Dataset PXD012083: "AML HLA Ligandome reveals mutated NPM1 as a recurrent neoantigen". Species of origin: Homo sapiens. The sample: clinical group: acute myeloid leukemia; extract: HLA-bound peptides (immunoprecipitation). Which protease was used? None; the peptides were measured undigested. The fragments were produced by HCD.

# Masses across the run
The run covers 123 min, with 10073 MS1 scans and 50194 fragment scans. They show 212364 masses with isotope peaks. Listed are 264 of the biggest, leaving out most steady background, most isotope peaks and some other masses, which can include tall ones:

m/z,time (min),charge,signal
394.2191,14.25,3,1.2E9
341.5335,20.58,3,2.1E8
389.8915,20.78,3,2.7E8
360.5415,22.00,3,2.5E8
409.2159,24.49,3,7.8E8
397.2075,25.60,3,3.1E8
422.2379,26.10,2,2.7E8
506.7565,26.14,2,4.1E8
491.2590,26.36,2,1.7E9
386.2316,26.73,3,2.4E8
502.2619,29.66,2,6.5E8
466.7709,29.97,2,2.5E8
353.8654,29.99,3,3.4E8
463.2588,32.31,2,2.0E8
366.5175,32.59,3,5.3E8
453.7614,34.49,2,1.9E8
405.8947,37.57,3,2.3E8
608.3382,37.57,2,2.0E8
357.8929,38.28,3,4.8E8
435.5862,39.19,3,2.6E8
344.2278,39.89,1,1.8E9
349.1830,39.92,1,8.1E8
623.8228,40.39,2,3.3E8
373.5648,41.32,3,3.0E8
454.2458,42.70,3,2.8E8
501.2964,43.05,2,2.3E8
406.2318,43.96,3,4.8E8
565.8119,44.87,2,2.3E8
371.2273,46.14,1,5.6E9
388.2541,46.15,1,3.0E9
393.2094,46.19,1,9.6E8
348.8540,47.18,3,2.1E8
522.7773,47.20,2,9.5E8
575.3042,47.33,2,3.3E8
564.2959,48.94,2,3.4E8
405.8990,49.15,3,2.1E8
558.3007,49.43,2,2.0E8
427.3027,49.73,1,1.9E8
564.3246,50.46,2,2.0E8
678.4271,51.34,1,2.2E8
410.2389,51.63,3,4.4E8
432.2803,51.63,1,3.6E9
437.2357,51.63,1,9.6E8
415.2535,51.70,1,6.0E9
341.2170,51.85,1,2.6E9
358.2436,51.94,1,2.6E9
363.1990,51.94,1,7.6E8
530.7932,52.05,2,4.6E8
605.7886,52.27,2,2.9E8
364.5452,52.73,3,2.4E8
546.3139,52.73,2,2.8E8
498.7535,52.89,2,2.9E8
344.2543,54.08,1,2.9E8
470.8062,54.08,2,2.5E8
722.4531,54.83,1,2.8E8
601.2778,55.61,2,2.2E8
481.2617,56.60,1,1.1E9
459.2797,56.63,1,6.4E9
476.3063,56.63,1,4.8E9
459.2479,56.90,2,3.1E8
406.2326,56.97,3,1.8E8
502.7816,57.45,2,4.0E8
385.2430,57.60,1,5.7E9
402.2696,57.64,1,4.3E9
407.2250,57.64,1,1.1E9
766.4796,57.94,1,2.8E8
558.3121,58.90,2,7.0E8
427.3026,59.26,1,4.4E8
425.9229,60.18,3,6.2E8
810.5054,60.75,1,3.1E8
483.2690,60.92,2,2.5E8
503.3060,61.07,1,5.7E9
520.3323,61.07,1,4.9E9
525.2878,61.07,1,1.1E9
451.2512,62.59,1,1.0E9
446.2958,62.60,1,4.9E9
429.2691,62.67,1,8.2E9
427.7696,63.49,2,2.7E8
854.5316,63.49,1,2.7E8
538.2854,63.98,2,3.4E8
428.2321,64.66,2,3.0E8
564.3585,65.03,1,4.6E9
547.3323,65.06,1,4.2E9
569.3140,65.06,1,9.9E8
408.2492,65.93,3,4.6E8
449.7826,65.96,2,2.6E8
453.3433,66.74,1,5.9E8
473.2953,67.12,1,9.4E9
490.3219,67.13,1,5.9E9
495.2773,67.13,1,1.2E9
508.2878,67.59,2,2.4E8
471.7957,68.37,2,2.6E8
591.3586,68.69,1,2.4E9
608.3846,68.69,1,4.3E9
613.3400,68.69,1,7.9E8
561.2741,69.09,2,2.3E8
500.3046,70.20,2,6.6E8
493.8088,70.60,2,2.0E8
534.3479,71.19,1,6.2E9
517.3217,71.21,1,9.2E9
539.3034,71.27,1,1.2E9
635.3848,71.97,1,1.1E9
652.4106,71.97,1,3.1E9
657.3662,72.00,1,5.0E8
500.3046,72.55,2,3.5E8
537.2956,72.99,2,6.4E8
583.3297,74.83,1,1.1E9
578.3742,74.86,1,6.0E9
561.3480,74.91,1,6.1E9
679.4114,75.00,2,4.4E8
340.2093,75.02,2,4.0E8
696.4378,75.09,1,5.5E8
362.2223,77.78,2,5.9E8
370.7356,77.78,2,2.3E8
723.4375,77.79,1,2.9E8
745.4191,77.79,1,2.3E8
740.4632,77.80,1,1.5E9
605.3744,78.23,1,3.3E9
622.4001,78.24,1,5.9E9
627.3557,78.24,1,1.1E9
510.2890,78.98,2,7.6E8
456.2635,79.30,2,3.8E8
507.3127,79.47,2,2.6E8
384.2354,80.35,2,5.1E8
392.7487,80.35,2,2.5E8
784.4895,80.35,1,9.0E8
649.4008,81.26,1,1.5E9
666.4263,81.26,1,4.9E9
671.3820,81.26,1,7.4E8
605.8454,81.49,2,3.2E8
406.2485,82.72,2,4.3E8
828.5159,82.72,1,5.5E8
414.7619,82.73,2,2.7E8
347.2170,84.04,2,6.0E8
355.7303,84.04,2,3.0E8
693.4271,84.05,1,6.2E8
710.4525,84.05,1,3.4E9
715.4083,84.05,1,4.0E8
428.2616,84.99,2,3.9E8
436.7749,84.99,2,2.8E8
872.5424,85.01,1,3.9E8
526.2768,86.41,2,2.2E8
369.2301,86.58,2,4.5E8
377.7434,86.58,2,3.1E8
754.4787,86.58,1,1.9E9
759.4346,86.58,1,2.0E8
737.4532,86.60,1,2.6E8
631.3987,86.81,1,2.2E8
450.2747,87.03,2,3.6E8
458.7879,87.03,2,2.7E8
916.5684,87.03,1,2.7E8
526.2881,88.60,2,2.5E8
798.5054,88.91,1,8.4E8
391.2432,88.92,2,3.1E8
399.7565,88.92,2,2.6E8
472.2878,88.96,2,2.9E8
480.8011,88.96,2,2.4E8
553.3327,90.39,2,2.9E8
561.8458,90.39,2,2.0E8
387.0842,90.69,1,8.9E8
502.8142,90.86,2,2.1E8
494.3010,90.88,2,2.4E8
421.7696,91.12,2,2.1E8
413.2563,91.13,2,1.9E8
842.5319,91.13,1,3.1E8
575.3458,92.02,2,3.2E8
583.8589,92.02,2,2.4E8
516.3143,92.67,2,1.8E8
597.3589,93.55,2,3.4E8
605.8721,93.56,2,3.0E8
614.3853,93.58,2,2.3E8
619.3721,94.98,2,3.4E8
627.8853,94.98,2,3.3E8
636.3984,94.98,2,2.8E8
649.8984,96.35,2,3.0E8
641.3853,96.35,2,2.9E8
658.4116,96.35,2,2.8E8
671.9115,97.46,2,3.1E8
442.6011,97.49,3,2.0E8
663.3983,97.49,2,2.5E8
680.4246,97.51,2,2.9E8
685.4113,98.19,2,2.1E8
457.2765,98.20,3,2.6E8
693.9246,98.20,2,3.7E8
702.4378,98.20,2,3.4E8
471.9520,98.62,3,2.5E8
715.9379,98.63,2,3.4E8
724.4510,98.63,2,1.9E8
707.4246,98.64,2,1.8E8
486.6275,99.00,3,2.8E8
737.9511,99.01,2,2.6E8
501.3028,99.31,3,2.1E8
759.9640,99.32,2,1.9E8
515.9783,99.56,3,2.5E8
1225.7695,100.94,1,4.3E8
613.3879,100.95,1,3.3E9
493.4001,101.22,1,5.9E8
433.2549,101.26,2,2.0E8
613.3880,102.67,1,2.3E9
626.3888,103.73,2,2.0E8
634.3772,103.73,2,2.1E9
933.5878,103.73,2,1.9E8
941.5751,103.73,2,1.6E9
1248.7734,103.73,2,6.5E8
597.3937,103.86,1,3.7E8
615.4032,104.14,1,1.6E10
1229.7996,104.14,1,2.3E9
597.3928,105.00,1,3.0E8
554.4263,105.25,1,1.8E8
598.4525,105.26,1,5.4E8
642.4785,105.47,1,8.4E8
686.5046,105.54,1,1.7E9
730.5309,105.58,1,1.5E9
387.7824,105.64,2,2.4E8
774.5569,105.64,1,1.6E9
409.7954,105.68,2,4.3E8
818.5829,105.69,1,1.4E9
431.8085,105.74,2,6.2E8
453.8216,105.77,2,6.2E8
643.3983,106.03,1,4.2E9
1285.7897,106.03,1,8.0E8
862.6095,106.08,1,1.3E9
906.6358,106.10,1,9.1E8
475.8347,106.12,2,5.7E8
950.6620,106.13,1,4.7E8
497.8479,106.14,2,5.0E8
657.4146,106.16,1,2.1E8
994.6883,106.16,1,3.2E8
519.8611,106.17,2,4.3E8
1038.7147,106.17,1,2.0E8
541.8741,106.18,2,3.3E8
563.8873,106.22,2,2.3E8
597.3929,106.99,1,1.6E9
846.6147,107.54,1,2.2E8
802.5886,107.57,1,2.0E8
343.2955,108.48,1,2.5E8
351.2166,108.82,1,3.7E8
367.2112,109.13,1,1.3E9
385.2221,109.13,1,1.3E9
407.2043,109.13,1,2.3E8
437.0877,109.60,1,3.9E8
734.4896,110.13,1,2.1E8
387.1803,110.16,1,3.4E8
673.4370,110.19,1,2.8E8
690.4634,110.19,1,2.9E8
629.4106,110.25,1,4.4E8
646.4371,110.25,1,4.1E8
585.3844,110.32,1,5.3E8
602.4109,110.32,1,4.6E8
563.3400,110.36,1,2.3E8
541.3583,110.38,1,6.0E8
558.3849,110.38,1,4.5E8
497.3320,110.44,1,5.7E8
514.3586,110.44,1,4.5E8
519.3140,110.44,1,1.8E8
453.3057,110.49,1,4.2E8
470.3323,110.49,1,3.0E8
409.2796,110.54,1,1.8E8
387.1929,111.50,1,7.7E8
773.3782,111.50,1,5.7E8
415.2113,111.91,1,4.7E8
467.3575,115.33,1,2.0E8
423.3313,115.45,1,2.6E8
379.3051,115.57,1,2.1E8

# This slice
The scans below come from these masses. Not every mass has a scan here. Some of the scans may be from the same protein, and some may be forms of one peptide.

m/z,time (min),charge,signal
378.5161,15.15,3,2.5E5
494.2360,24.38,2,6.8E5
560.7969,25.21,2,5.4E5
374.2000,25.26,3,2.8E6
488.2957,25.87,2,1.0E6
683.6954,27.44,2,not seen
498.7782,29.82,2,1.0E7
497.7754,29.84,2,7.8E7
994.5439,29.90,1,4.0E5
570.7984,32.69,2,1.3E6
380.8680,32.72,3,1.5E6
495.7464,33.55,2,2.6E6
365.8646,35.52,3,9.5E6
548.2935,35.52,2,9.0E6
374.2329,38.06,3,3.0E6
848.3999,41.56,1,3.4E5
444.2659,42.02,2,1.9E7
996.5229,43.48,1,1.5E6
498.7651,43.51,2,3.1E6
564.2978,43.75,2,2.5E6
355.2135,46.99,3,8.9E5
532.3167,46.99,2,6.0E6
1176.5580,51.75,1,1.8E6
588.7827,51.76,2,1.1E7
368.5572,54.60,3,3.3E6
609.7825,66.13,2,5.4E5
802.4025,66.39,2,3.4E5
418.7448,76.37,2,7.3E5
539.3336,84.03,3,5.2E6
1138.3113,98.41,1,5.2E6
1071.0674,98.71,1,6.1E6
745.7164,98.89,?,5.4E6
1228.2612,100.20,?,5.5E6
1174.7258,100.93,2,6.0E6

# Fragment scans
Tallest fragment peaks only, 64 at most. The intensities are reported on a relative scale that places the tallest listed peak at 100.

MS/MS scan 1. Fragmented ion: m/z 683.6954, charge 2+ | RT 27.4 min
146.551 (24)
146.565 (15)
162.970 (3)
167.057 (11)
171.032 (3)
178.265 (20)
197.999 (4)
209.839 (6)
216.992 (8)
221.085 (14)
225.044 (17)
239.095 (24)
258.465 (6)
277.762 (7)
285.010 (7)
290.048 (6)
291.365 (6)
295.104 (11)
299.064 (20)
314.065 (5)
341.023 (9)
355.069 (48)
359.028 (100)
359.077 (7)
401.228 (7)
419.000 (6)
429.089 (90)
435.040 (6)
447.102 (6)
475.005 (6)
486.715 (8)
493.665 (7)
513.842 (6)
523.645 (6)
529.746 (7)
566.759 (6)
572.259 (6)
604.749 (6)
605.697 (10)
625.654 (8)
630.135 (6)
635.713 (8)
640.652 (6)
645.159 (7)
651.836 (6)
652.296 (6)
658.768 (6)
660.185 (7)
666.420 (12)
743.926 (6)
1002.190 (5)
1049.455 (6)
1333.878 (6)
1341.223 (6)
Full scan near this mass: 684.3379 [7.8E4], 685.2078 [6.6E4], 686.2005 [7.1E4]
Peaks accounted for: -
Interpretation: no reliable match

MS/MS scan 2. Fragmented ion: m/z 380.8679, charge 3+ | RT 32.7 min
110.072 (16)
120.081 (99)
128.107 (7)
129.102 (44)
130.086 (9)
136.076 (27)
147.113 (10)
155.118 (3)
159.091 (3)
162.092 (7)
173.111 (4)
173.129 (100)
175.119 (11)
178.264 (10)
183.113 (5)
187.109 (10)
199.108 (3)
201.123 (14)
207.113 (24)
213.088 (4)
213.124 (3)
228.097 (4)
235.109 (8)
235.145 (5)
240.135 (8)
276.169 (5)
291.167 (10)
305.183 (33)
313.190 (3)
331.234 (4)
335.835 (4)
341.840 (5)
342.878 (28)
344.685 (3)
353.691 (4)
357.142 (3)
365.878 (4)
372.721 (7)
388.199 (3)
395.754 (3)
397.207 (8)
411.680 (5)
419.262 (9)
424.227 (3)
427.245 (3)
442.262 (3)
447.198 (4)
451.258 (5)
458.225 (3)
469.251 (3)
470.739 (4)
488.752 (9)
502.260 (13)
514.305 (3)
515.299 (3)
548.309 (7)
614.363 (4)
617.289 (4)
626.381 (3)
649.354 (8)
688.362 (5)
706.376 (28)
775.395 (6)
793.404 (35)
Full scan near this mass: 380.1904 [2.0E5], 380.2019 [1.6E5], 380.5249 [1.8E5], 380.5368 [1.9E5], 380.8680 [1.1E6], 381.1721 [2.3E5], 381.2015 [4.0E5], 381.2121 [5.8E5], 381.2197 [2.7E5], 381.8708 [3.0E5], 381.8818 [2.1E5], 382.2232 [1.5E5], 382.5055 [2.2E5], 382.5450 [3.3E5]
Peaks accounted for: 147.113 -> y1; 291.167 -> y3; 419.262 -> y4; 548.309 -> y5; 649.354 -> y6; 706.376 -> y7; 353.691 -> y7++; 793.404 -> y8; 397.207 -> y8++; 470.739 -> y9++; 201.123 -> b2; 129.102 -> y1-H2O; 130.086 -> y1-NH3; 688.362 -> y7-H2O; 344.685 -> y7-H2O++; 775.395 -> y8-H2O; 388.199 -> y8-H2O++; 183.113 -> b2-H2O; 173.129 -> a2; 207.113 -> internal FS-CO; 235.109 -> internal FS; 120.081 -> imm. F
Interpretation: SIFSGTEKGSK
P(correct): 0.99

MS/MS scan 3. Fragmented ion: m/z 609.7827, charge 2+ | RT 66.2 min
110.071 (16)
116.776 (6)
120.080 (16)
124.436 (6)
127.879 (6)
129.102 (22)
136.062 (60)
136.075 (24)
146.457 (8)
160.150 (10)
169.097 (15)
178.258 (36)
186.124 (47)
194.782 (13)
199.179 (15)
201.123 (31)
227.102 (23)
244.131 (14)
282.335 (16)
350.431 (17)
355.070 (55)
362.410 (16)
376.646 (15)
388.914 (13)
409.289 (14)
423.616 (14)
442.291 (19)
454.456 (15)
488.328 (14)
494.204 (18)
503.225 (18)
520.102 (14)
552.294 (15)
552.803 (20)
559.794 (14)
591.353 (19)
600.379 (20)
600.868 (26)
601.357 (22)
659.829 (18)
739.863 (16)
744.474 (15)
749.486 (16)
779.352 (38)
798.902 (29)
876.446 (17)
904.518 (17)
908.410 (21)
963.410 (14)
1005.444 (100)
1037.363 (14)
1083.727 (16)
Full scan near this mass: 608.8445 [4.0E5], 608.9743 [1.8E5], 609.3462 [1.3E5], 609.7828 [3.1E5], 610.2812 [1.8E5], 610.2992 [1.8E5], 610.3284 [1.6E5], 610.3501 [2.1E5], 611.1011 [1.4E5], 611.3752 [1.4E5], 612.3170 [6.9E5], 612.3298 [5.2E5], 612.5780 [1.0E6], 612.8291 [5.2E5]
Peaks accounted for: 494.204 -> y4; 779.352 -> y6; 908.410 -> y7; 1005.444 -> y8; 503.225 -> y8++; 186.124 -> a2
Interpretation: NVPEWVCESR
P(correct): 0.90

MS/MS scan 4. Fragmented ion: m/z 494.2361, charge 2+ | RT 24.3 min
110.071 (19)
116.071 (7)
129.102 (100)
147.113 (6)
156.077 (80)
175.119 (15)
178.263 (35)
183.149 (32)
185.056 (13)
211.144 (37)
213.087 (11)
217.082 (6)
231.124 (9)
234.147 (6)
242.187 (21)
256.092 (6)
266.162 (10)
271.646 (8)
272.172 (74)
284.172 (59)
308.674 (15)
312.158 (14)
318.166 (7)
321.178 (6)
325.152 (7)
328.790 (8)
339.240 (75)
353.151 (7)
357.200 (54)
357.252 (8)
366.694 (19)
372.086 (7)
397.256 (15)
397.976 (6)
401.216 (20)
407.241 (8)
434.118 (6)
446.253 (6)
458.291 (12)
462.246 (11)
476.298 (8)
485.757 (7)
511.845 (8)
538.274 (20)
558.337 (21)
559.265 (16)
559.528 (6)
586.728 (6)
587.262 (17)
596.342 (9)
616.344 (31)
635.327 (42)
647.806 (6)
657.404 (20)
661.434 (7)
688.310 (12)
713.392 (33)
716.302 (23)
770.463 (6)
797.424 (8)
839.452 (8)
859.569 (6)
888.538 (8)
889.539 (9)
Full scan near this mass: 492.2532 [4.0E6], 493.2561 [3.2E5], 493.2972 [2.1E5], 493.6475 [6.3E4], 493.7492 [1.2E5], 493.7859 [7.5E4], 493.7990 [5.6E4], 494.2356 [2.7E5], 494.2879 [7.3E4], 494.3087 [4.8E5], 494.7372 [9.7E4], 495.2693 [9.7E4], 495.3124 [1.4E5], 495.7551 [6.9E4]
Peaks accounted for: 175.119 -> y1; 272.172 -> y2; 401.216 -> y3; 538.274 -> y4; 635.327 -> y5; 318.166 -> y5++; 366.694 -> y6++; 256.092 -> b3; 353.151 -> b4; 587.262 -> b6; 716.302 -> b7; 325.152 -> a4; 559.265 -> a6; 688.310 -> a7; 110.071 -> imm. H
Interpretation: [Gln->pyro-Glu]-QSGPPHEPR
P(correct): 0.99

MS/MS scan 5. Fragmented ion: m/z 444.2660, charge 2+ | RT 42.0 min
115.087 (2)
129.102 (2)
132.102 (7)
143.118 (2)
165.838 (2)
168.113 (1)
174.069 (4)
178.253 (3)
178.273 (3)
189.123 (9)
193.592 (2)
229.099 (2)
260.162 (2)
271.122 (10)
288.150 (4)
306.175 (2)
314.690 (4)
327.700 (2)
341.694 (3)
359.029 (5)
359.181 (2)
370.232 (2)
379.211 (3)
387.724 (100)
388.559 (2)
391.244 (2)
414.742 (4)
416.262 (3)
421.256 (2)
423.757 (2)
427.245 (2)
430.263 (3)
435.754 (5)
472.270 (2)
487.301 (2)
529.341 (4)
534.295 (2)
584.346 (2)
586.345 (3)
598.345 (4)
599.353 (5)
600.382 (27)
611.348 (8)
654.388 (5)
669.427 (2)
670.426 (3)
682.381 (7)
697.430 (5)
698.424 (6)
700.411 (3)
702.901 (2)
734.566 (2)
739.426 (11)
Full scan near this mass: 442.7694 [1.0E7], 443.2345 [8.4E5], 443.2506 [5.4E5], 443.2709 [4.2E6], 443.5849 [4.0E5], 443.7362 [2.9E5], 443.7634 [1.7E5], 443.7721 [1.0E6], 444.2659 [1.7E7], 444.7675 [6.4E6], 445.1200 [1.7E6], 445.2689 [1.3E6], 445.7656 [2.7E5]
Peaks accounted for: 132.102 -> y1; 189.123 -> y2; 260.162 -> y3; 416.262 -> y4; 529.341 -> y5; 600.382 -> y6; 288.150 -> b2; 359.181 -> b3; 472.270 -> b4; 314.690 -> b5++; 370.232 -> y7-NH3++; 271.122 -> b2-NH3; 611.348 -> b5-NH3; 306.175 -> b5-NH3++; 682.381 -> b6-NH3; 341.694 -> b6-NH3++; 435.754 -> prec-NH3++
Interpretation: MRALRAGL
P(correct): 0.99

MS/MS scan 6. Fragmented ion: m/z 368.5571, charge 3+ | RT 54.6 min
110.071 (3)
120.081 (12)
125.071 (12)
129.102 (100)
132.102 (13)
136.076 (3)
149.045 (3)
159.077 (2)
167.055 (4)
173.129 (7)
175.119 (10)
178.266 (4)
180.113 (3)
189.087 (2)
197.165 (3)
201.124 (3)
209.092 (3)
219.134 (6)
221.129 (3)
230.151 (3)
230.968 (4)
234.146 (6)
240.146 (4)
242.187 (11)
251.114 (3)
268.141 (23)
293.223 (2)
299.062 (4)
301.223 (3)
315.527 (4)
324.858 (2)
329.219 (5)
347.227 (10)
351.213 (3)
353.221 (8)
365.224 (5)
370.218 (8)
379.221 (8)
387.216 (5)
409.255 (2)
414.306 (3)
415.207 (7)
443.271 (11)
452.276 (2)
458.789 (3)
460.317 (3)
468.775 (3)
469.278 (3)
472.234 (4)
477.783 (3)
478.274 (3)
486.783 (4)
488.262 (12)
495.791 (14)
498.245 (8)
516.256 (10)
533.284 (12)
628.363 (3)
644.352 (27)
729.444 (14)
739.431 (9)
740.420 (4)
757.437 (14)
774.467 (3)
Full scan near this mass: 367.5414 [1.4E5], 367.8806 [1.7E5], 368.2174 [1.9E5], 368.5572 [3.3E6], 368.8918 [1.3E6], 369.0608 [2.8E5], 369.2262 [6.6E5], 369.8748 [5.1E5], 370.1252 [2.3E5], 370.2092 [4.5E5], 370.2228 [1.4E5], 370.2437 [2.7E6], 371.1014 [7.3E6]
Peaks accounted for: 132.102 -> y1; 219.134 -> y2; 347.227 -> y3; 460.317 -> y4; 268.141 -> b2; 415.207 -> b3; 516.256 -> b4; 644.352 -> b5; 757.437 -> b6; 379.221 -> b6++; 443.271 -> b7++; 486.783 -> b8++; 201.124 -> y2-H2O; 329.219 -> y3-H2O; 251.114 -> b2-NH3; 498.245 -> b4-H2O; 739.431 -> b6-H2O; 370.218 -> b6-H2O++; 477.783 -> b8-H2O++; 478.274 -> b8-NH3++; 240.146 -> a2; 387.216 -> a3; 488.262 -> a4; 729.444 -> a6; 230.151 -> internal TK; 242.187 -> internal KL; 120.081 -> imm. F
Interpretation: [Gln->pyro-Glu]-QRFTKLKSL
P(correct): 0.99

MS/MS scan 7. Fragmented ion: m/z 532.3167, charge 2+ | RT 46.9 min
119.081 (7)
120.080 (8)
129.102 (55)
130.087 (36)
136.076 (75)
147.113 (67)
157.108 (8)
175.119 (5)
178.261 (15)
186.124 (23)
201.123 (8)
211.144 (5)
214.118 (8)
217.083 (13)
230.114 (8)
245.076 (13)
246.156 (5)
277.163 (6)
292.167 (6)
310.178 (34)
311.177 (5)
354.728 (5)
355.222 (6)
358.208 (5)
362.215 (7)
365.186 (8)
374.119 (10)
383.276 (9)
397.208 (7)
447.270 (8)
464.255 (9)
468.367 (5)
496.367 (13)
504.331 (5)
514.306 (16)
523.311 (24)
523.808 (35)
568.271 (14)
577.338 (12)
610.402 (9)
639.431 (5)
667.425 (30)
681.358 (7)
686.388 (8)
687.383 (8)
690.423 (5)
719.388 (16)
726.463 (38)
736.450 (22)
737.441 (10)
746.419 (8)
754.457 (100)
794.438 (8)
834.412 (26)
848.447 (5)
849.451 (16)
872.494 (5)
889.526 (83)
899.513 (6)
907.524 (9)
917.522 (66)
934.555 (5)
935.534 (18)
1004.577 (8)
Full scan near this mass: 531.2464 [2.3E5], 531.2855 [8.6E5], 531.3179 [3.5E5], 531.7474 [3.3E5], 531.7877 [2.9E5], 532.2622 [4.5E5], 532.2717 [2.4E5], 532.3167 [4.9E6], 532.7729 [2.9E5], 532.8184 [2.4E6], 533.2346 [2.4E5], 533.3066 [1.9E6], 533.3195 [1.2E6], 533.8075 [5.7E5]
Peaks accounted for: 147.113 -> y1; 310.178 -> y2; 397.208 -> y3; 568.271 -> y6; 681.358 -> y7; 794.438 -> y8; 907.524 -> y9; 383.276 -> b3; 496.367 -> b4; 610.402 -> b6; 667.425 -> b7; 754.457 -> b8; 917.522 -> b9; 129.102 -> y1-H2O; 130.087 -> y1-NH3; 292.167 -> y2-H2O; 889.526 -> y9-H2O; 736.450 -> b8-H2O; 899.513 -> b9-H2O; 468.367 -> a4; 639.431 -> a7; 726.463 -> a8; 523.311 -> prec-H2O++; 523.808 -> prec-NH3++; 136.076 -> imm. Y
Interpretation: RLLLGGGSYK
P(correct): 0.99

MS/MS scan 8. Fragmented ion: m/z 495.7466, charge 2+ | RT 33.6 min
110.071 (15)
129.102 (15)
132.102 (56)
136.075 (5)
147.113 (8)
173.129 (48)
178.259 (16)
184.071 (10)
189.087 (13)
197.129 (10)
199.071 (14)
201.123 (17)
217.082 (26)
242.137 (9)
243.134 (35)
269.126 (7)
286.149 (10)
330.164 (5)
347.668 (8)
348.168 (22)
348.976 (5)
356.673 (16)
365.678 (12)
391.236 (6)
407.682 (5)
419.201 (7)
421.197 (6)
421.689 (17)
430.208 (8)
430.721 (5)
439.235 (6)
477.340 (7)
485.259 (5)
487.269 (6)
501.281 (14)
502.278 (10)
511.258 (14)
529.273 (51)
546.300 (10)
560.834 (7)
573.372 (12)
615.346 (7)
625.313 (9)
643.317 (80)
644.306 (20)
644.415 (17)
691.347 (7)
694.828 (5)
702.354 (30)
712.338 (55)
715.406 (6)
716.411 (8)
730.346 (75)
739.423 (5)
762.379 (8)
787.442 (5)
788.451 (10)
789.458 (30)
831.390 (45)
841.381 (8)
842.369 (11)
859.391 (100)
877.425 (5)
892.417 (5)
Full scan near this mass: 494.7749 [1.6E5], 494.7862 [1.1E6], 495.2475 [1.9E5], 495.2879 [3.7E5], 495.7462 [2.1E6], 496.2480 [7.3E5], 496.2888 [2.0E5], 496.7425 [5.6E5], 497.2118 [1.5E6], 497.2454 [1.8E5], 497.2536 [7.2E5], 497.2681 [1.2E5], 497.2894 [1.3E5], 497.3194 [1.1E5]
Peaks accounted for: 132.102 -> y1; 286.149 -> b2; 430.208 -> b4; 529.273 -> b5; 643.317 -> b6; 730.346 -> b7; 365.678 -> b7++; 859.391 -> b8; 243.134 -> y2-H2O; 330.164 -> y3-H2O; 269.126 -> b2-NH3; 511.258 -> b5-H2O; 712.338 -> b7-H2O; 356.673 -> b7-H2O++; 841.381 -> b8-H2O; 842.369 -> b8-NH3; 421.197 -> b8-H2O++; 421.689 -> b8-NH3++; 501.281 -> a5; 702.354 -> a7; 189.087 -> internal SE-CO; 199.071 -> internal SE-H2O; 217.082 -> internal SE
Interpretation: ERSGVNSEL
P(correct): 0.95

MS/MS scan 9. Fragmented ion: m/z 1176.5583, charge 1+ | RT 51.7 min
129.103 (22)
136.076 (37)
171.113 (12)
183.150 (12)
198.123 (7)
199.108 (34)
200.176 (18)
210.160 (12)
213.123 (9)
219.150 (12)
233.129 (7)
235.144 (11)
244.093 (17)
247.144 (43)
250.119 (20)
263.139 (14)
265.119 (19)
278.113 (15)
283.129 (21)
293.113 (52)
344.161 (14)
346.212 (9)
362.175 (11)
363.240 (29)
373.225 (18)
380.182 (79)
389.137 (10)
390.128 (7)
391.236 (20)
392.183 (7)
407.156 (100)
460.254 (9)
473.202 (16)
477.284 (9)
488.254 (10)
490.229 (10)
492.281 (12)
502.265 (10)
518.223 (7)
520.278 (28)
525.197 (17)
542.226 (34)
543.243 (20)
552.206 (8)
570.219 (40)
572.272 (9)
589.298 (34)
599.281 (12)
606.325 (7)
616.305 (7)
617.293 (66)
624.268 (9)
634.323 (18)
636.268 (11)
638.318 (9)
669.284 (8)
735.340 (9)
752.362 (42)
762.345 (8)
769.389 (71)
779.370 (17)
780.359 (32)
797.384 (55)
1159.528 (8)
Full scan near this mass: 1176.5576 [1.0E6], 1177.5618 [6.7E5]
Peaks accounted for: 283.129 -> y2; 380.182 -> y3; 543.243 -> y4; 391.236 -> b3; 520.278 -> b4; 634.323 -> b5; 797.384 -> b6; 265.119 -> y2-H2O; 502.265 -> b4-H2O; 616.305 -> b5-H2O; 617.293 -> b5-NH3; 779.370 -> b6-H2O; 780.359 -> b6-NH3; 200.176 -> a2; 363.240 -> a3; 492.281 -> a4; 606.325 -> a5; 769.389 -> a6; 1159.528 -> prec-NH3; 392.183 -> internal VYE; 407.156 -> internal YEN; 570.219 -> internal YENY; 136.076 -> imm. Y
Interpretation: KVYENYPTY
P(correct): 0.99

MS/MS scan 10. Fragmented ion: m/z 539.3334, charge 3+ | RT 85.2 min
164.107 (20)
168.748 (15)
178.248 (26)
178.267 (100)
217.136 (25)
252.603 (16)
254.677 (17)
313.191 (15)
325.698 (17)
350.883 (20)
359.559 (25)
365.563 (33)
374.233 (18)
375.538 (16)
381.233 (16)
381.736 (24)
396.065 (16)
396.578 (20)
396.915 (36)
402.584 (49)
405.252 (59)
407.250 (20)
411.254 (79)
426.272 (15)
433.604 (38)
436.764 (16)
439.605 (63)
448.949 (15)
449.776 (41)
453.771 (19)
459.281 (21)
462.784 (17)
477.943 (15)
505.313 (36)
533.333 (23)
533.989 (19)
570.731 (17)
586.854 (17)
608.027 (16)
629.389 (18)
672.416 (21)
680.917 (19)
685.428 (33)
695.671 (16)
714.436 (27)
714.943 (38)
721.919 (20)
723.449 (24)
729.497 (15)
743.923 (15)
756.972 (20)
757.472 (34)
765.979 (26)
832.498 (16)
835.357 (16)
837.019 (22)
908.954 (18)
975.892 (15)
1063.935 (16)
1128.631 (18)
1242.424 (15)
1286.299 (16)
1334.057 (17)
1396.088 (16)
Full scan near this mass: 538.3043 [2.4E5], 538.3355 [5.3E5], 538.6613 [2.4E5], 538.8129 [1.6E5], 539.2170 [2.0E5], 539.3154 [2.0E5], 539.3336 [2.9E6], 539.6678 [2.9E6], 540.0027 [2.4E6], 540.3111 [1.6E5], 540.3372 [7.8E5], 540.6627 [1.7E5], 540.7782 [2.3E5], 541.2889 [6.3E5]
Peaks accounted for: -
Interpretation: unknown

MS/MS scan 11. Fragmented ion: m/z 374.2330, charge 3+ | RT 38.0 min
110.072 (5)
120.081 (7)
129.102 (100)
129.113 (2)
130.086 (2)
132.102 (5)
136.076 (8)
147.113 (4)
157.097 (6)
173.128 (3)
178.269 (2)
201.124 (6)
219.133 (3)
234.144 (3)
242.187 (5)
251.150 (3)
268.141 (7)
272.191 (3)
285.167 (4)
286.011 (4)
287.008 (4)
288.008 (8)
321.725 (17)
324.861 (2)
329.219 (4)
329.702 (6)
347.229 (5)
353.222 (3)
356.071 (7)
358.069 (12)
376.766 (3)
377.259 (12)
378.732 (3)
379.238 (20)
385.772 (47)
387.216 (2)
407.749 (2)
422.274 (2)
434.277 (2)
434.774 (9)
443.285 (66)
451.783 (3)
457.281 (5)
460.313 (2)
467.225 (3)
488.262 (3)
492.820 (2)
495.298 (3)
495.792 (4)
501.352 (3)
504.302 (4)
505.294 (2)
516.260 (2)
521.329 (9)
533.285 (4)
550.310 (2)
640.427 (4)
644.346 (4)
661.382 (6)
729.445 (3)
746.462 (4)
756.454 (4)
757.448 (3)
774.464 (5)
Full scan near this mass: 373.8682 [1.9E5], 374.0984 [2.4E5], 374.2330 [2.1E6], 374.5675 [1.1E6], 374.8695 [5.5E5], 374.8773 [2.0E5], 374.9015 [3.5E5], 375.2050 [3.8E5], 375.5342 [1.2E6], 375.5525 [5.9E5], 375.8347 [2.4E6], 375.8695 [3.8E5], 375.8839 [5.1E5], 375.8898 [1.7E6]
Against scan 6, the neutral mass is about 17.03 Da heavier. Shared peaks include that scan's y1, y2, y3 and y4. Shifted by that mass, divided by the ion's charge: that scan's b2 to 285.167, b4 to 533.285, b5 to 661.382, b6 to 774.464, b7++ to 451.783.
Peaks accounted for: 132.102 -> y1; 219.133 -> y2; 347.229 -> y3; 460.313 -> y4; 285.167 -> b2; 533.285 -> b4; 661.382 -> b5; 774.464 -> b6; 451.783 -> b7++; 495.298 -> b8++; 201.124 -> y2-H2O; 329.219 -> y3-H2O; 443.285 -> y4-NH3; 268.141 -> b2-NH3; 516.260 -> b4-NH3; 644.346 -> b5-NH3; 756.454 -> b6-H2O; 378.732 -> b6-H2O++; 120.081 -> imm. F; 129.113 -> imm. R
Interpretation: QRFTKLKSL
P(correct): 0.99

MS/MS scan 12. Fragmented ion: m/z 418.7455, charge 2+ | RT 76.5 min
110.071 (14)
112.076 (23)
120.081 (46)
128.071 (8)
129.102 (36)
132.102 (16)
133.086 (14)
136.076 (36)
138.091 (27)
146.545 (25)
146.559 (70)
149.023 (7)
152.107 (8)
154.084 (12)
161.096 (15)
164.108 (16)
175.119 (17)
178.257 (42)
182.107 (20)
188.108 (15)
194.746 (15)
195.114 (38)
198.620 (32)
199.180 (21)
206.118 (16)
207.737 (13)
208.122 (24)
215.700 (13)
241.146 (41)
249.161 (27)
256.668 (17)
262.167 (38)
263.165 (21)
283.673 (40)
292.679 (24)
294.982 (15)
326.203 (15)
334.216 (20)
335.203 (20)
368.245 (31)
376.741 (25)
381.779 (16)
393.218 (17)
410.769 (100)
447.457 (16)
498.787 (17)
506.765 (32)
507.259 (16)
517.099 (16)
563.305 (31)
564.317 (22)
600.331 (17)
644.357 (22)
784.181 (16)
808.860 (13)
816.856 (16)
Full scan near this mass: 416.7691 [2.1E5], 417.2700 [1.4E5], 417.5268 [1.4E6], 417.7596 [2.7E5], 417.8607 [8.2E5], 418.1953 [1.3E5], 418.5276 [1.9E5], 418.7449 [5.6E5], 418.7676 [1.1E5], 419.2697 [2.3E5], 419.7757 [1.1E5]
Peaks accounted for: -
Interpretation: unknown

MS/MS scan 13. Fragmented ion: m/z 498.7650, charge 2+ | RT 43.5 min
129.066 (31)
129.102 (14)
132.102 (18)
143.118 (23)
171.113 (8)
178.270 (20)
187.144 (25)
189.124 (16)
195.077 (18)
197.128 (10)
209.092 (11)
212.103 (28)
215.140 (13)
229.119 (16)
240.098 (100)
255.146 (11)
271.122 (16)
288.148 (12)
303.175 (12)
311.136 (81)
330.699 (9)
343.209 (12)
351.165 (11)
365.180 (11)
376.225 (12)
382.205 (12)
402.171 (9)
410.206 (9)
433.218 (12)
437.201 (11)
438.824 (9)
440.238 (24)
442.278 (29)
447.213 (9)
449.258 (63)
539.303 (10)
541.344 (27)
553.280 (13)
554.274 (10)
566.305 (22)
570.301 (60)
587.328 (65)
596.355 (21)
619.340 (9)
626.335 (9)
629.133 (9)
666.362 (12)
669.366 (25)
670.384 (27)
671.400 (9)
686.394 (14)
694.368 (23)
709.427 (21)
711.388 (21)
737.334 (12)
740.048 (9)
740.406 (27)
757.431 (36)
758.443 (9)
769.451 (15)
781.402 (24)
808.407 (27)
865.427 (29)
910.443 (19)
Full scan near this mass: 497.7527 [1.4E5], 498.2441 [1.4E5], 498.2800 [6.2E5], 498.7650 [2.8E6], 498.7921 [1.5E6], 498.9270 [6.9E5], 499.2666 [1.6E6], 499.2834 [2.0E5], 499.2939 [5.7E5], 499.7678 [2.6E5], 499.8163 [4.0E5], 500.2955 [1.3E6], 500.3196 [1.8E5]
Peaks accounted for: 132.102 -> y1; 189.124 -> y2; 587.328 -> y5; 686.394 -> y6; 757.431 -> y7; 240.098 -> b2; 311.136 -> b3; 410.206 -> b4; 566.305 -> b5; 694.368 -> b6; 808.407 -> b7; 865.427 -> b8; 433.218 -> b8++; 171.113 -> y2-H2O; 570.301 -> y5-NH3; 669.366 -> y6-NH3; 740.406 -> y7-NH3; 212.103 -> a2
Interpretation: [Gln->pyro-Glu]-QQAVRQNGL
P(correct): 0.99

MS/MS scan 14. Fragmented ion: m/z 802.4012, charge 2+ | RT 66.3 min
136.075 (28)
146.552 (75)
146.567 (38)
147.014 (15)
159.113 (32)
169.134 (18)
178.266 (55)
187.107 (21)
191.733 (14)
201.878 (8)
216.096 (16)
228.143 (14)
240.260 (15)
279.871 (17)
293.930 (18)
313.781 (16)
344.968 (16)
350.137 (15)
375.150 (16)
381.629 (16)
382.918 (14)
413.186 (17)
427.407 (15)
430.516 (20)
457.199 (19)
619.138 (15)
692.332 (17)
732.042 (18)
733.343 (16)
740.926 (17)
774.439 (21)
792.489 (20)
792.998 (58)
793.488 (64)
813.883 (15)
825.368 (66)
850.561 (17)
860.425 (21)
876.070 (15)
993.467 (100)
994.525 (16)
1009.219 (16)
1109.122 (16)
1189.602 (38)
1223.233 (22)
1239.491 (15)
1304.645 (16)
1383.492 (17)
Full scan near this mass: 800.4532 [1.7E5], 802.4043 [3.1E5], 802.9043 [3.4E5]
Peaks accounted for: 457.199 -> y4; 825.368 -> y8; 413.186 -> y8++; 993.467 -> y10; 1189.602 -> y12; 187.107 -> b2; 159.113 -> a2
Interpretation: SVIDPVPAPVGDSHVD
P(correct): 0.55
Not ruled out: anything else (prob. 0.45)

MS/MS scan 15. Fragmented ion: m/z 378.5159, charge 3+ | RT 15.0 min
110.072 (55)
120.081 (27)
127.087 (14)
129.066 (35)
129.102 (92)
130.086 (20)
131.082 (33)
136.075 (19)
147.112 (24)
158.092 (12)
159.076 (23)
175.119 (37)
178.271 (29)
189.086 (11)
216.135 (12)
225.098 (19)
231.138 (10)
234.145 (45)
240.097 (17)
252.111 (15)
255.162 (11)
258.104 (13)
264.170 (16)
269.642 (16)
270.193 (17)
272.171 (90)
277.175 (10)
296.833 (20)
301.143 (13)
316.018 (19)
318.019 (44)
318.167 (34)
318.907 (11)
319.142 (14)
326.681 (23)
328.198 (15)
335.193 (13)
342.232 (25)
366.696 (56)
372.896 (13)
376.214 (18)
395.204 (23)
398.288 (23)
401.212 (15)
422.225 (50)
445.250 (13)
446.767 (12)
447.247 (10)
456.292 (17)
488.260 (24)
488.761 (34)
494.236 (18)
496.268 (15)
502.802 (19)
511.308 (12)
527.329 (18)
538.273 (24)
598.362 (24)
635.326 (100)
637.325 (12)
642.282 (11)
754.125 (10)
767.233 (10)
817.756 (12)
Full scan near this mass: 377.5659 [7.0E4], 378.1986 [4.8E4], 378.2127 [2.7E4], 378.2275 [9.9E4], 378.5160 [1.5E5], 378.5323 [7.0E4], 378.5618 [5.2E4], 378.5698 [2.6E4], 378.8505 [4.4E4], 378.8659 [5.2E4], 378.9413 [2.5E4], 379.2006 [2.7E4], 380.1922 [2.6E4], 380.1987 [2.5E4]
Compared with scan 4, this peptide measures about 146.07 Da heavier. Recurring here: that scan's y1, y2, y3, y4, y5, y5++ and y6++.
Peaks accounted for: 175.119 -> y1; 272.171 -> y2; 401.212 -> y3; 538.273 -> y4; 269.642 -> y4++; 635.326 -> y5; 318.167 -> y5++; 366.696 -> y6++; 395.204 -> y7++; 258.104 -> b2; 158.092 -> y1-NH3; 494.236 -> y9-NH3++; 240.097 -> b2-H2O; 110.072 -> imm. H
Interpretation: EQSGPPHEPR
P(correct): 0.99

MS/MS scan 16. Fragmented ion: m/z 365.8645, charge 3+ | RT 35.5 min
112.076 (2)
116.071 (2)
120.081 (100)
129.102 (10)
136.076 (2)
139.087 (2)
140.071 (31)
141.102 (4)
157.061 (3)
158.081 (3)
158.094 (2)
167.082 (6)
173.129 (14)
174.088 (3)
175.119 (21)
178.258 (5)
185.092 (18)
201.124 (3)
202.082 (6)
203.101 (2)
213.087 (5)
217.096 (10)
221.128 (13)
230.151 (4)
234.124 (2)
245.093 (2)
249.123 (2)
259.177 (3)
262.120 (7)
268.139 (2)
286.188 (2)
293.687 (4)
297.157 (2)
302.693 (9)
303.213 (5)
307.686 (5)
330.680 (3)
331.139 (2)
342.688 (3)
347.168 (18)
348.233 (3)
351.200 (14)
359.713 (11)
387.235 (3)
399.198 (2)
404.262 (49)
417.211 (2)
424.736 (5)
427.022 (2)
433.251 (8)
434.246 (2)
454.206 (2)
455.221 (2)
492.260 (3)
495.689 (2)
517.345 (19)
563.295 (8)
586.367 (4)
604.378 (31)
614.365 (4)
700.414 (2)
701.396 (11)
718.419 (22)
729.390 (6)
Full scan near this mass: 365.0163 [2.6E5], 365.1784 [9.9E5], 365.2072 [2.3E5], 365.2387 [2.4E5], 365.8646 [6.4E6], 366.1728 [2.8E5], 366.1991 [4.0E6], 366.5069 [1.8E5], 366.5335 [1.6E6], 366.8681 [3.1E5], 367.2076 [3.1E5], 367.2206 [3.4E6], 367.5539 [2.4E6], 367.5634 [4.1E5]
Peaks accounted for: 175.119 -> y1; 303.213 -> y2; 404.262 -> y3; 517.345 -> y4; 259.177 -> y4++; 604.378 -> y5; 302.693 -> y5++; 718.419 -> y6; 359.713 -> y6++; 433.251 -> y7++; 158.094 -> y1-NH3; 286.188 -> y2-NH3; 387.235 -> y3-NH3; 586.367 -> y5-H2O; 293.687 -> y5-H2O++; 700.414 -> y6-H2O; 701.396 -> y6-NH3; 351.200 -> y6-NH3++; 424.736 -> y7-NH3++; 213.087 -> b2-H2O; 203.101 -> a2; 173.129 -> internal SI-CO; 174.088 -> internal NS-CO; 201.124 -> internal SI; 202.082 -> internal NS; 221.128 -> internal TF-CO; 230.151 -> internal TK; 234.124 -> internal FN-CO; 249.123 -> internal TF; 262.120 -> internal FN; 120.081 -> imm. F
Interpretation: ETFNSITKR
P(correct): 0.99

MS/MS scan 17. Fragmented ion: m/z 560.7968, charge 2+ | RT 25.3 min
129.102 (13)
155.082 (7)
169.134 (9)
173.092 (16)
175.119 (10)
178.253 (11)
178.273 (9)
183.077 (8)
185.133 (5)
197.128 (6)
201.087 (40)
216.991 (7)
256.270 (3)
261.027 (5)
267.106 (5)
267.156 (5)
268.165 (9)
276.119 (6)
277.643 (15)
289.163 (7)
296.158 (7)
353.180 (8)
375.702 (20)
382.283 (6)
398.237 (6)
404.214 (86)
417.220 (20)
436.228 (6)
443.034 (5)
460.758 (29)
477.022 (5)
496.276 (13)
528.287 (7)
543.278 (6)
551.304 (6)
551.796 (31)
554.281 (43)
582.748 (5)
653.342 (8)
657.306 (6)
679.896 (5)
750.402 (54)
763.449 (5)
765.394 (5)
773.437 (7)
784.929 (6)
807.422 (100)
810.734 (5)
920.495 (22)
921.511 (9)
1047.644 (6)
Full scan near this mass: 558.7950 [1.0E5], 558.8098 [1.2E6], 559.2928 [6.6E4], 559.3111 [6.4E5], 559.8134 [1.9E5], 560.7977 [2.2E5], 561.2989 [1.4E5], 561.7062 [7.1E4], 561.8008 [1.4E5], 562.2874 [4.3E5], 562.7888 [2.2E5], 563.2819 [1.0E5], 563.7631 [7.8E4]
Peaks accounted for: 175.119 -> y1; 289.163 -> y2; 417.220 -> y3; 554.281 -> y4; 653.342 -> y5; 750.402 -> y6; 375.702 -> y6++; 807.422 -> y7; 404.214 -> y7++; 460.758 -> y8++; 496.276 -> y9++; 201.087 -> b2; 183.077 -> b2-H2O; 296.158 -> b3-H2O; 353.180 -> b4-H2O; 173.092 -> a2; 551.796 -> prec-H2O++; 155.082 -> internal GP; 169.134 -> internal PV-CO; 197.128 -> internal PV; 268.165 -> internal IGP
Interpretation: EAIGPVHQNR
P(correct): 0.99

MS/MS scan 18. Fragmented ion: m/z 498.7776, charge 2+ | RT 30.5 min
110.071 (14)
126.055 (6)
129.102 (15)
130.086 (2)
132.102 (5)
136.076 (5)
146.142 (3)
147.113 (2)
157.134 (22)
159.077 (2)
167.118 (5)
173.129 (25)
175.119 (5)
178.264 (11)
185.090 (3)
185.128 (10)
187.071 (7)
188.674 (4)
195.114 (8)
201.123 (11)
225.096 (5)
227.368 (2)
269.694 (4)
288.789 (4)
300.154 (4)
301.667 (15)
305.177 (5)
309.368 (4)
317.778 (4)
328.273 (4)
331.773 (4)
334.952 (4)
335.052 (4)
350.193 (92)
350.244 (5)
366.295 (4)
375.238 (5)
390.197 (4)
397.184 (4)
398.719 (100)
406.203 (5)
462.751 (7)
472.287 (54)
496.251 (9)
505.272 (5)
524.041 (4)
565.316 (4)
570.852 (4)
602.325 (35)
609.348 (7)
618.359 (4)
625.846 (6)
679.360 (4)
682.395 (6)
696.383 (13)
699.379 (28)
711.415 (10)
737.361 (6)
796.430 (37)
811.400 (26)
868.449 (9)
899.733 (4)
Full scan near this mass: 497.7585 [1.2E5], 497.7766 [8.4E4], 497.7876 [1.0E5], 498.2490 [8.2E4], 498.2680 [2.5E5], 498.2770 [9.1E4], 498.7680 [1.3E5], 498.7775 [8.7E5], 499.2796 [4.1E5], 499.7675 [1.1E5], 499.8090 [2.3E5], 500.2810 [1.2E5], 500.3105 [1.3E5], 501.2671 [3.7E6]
Peaks accounted for: 175.119 -> y1; 505.272 -> y5; 602.325 -> y6; 301.667 -> y6++; 699.379 -> y7; 350.193 -> y7++; 796.430 -> y8; 398.719 -> y8++; 201.123 -> b2; 173.129 -> a2; 167.118 -> internal PP-CO; 185.090 -> internal PS; 195.114 -> internal PP
Interpretation: TVPPPSVSGR
P(correct): 0.95
Looks chimeric with: ALDSHPLSR [z=2] - 185.128 -> b2; 300.154 -> b3; 375.238 -> y3; 472.287 -> y4; 609.348 -> y5; 696.383 -> y6

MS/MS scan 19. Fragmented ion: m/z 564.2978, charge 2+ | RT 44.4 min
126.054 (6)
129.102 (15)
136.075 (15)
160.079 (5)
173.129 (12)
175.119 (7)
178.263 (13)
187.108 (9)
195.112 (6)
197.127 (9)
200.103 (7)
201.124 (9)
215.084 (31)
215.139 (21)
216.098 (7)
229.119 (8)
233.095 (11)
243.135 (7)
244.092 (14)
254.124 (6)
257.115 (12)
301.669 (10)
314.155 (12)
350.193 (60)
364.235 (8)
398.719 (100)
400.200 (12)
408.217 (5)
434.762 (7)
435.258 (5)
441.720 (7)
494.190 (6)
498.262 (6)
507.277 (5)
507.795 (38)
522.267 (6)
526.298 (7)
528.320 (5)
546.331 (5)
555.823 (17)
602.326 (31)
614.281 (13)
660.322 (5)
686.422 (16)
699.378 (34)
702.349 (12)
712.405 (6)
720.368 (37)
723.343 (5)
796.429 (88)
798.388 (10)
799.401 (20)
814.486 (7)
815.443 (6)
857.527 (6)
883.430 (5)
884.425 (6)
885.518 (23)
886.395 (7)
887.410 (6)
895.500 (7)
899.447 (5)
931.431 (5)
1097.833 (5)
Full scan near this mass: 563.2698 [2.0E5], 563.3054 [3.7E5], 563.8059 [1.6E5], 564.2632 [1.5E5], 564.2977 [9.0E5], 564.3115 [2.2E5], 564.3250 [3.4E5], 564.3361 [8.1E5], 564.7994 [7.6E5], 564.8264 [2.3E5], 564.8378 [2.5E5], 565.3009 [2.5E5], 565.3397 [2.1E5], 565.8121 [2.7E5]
Against scan 18, the neutral mass is about 131.04 Da heavier. The peaks in common include scan 18's y1, y6, y6++, y7, y7++, y8 and y8++.
Peaks accounted for: 175.119 -> y1; 602.326 -> y6; 301.669 -> y6++; 699.378 -> y7; 350.193 -> y7++; 796.429 -> y8; 398.719 -> y8++; 895.500 -> y9; 233.095 -> b2; 215.084 -> b2-H2O; 314.155 -> b3-H2O; 173.129 -> internal TV-CO; 187.108 -> internal SV; 195.112 -> internal PP; 197.127 -> internal VP; 201.124 -> internal TV
Interpretation: MTVPPPSVSGR
P(correct): 0.99

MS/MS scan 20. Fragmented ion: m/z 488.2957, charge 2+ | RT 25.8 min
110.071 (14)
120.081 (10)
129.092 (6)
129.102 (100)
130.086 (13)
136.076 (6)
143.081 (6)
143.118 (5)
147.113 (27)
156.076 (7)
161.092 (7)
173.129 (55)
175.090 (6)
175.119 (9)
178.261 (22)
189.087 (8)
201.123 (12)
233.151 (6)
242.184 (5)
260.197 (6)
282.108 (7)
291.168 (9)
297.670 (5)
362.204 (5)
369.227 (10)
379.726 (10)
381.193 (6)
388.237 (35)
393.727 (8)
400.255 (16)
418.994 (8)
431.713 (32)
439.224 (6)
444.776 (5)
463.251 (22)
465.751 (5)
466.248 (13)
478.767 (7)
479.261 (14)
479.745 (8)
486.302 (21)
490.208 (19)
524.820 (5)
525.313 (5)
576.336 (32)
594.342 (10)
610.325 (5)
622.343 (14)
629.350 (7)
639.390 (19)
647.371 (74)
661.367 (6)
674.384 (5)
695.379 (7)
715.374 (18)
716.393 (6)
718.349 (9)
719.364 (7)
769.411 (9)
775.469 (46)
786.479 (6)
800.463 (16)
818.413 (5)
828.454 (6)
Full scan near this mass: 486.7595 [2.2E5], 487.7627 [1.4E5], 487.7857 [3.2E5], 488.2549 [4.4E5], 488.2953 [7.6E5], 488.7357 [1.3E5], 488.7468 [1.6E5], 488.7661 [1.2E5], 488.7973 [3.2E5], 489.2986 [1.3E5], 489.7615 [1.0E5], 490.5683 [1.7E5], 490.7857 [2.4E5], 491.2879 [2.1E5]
Peaks accounted for: 147.113 -> y1; 291.168 -> y3; 362.204 -> y4; 463.251 -> y5; 576.336 -> y6; 647.371 -> y7; 775.469 -> y8; 388.237 -> y8++; 444.776 -> y9++; 201.123 -> b2; 400.255 -> b4; 129.102 -> y1-H2O; 130.086 -> y1-NH3; 379.726 -> y8-NH3++; 173.129 -> a2
Interpretation: SLKAITAGSK
P(correct): 0.99

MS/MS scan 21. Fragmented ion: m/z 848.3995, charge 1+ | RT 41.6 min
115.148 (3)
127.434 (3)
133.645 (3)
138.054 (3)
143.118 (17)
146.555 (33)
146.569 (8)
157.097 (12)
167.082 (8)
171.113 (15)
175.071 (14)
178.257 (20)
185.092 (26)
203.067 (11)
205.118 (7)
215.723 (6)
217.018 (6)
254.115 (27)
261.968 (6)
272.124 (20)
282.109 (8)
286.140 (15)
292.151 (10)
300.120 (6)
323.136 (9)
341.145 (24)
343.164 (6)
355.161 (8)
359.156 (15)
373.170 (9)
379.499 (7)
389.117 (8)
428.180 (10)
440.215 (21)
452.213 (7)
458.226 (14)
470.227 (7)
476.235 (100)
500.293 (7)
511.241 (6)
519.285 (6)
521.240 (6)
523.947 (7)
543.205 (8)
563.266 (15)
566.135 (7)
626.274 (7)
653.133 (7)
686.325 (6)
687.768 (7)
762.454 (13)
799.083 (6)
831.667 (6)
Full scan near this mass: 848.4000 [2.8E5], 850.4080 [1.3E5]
Peaks accounted for: 205.118 -> y2; 292.151 -> y3; 476.235 -> y5; 563.266 -> y6; 171.113 -> b2; 286.140 -> b3; 373.170 -> b4; 470.227 -> b5; 458.226 -> y5-H2O; 355.161 -> b4-H2O; 452.213 -> b5-H2O; 626.274 -> b7-H2O; 143.118 -> a2; 254.115 -> internal SPS-H2O; 272.124 -> internal SPS; 282.109 -> internal DSP-H2O; 300.120 -> internal DSP; 359.156 -> internal SPSS
Interpretation: GIDSPSSSV
P(correct): 0.99

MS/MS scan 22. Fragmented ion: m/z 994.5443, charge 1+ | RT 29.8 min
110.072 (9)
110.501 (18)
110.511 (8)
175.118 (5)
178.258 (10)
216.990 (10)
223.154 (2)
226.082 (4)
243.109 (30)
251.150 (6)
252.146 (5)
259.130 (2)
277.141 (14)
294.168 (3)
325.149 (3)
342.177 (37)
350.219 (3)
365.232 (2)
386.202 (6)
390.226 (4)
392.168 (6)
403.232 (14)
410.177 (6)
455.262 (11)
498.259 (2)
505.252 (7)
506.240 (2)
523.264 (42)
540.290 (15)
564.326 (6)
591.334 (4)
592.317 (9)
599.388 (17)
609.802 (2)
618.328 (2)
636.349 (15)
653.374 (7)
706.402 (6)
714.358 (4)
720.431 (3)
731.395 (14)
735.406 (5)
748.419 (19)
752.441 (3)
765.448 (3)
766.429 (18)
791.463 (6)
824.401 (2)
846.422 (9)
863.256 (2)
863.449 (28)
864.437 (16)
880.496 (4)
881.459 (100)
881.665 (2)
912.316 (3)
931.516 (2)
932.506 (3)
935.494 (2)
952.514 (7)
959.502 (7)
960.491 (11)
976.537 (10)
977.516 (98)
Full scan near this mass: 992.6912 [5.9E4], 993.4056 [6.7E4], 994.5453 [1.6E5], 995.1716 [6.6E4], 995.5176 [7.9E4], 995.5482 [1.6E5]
Peaks accounted for: 403.232 -> y3; 540.290 -> y4; 653.374 -> y5; 752.441 -> y6; 880.496 -> y7; 243.109 -> b2; 342.177 -> b3; 455.262 -> b4; 592.317 -> b5; 748.419 -> b6; 863.449 -> b7; 523.264 -> y4-NH3; 636.349 -> y5-NH3; 731.395 -> b6-NH3; 846.422 -> b7-NH3; 564.326 -> a5; 720.431 -> a6; 976.537 -> prec-H2O; 977.516 -> prec-NH3; 223.154 -> internal IH-CO; 251.150 -> internal IH; 294.168 -> internal HR; 350.219 -> internal VIH; 110.072 -> imm. H
Interpretation: NQVIHRDI
P(correct): 0.99

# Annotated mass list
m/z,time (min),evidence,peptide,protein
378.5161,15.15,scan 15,EQSGPPHEPR,ADAR
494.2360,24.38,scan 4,[Gln->pyro-Glu]-QSGPPHEPR,ADAR
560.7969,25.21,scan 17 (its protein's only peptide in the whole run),EAIGPVHQNR,PPP1R18 (rests on one peptide)
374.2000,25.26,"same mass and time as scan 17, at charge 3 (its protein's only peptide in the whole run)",EAIGPVHQNR,PPP1R18 (rests on one peptide)
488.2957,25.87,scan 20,SLKAITAGSK,ENDOG
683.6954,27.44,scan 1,not assigned,-
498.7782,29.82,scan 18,TVPPPSVSGR,TRABD
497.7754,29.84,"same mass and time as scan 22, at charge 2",NQVIHRDI,PAK2 (or a close relative)
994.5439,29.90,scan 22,NQVIHRDI,PAK2 (or a close relative)
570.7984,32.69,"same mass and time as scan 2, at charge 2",SIFSGTEKGSK,PAK2
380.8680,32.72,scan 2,SIFSGTEKGSK,PAK2
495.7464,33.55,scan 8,ERSGVNSEL,DEK
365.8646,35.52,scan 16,ETFNSITKR,FGD3
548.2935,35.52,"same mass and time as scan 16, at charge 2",ETFNSITKR,FGD3
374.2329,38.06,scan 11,QRFTKLKSL,PHLPP1
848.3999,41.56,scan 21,GIDSPSSSV,FGD3
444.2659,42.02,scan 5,MRALRAGL,ENDOG
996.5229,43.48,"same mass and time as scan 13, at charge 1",[Gln->pyro-Glu]-QQAVRQNGL,TRABD
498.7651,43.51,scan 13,[Gln->pyro-Glu]-QQAVRQNGL,TRABD
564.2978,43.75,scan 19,MTVPPPSVSGR,TRABD
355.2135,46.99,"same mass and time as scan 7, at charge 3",RLLLGGGSYK,GFI1
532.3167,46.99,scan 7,RLLLGGGSYK,GFI1
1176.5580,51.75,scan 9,KVYENYPTY,DEK
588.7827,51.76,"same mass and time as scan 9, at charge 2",KVYENYPTY,DEK
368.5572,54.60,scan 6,[Gln->pyro-Glu]-QRFTKLKSL,PHLPP1
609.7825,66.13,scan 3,NVPEWVCESR,PHLPP1
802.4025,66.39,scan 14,SVIDPVPAPVGDSHVD (uncertain),"PAK2, if the peptide is right"
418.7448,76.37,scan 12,not assigned,-
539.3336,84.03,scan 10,not assigned,-
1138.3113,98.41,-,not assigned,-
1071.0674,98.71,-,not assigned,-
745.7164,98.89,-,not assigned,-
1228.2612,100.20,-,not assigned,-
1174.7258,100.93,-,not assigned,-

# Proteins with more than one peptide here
- Scans 2 and 22: 2 peptides of Serine/threonine-protein kinase PAK 2 (PAK2, Q13177). These scans cover residues 55-65 and 362-369 of its 524 residues. 1 of the peptides could also come from a close relative. Scan 14 may belong here too.
- Scans 3, 6 and 11: 2 peptides of PH domain leucine-rich repeat-containing protein phosphatase 1 (PHLPP1, O60346). These scans cover residues 688-696 and 908-917 of its 1717 residues.
- Scans 4 and 15: 2 peptides of Double-stranded RNA-specific adenosine deaminase (ADAR, P55265). These scans cover residues 525-534 of its 1226 residues.
- Scans 5 and 20: 2 peptides of Endonuclease G, mitochondrial (ENDOG, Q14249). These scans cover residues 1-8 and 288-297 of its 297 residues.
- Scans 8 and 9: 2 peptides of Protein DEK (DEK, P35659). These scans cover residues 167-175 and 349-357 of its 375 residues.
- Scans 13, 18 and 19: 3 peptides of TraB domain-containing protein (TRABD, Q9H4I3). These scans cover residues 135-143 and 318-328 of its 376 residues.
- Scans 16 and 21: 2 peptides of FYVE, RhoGEF and PH domain-containing protein 3 (FGD3, Q5JSP0). These scans cover residues 77-85 and 543-551 of its 725 residues.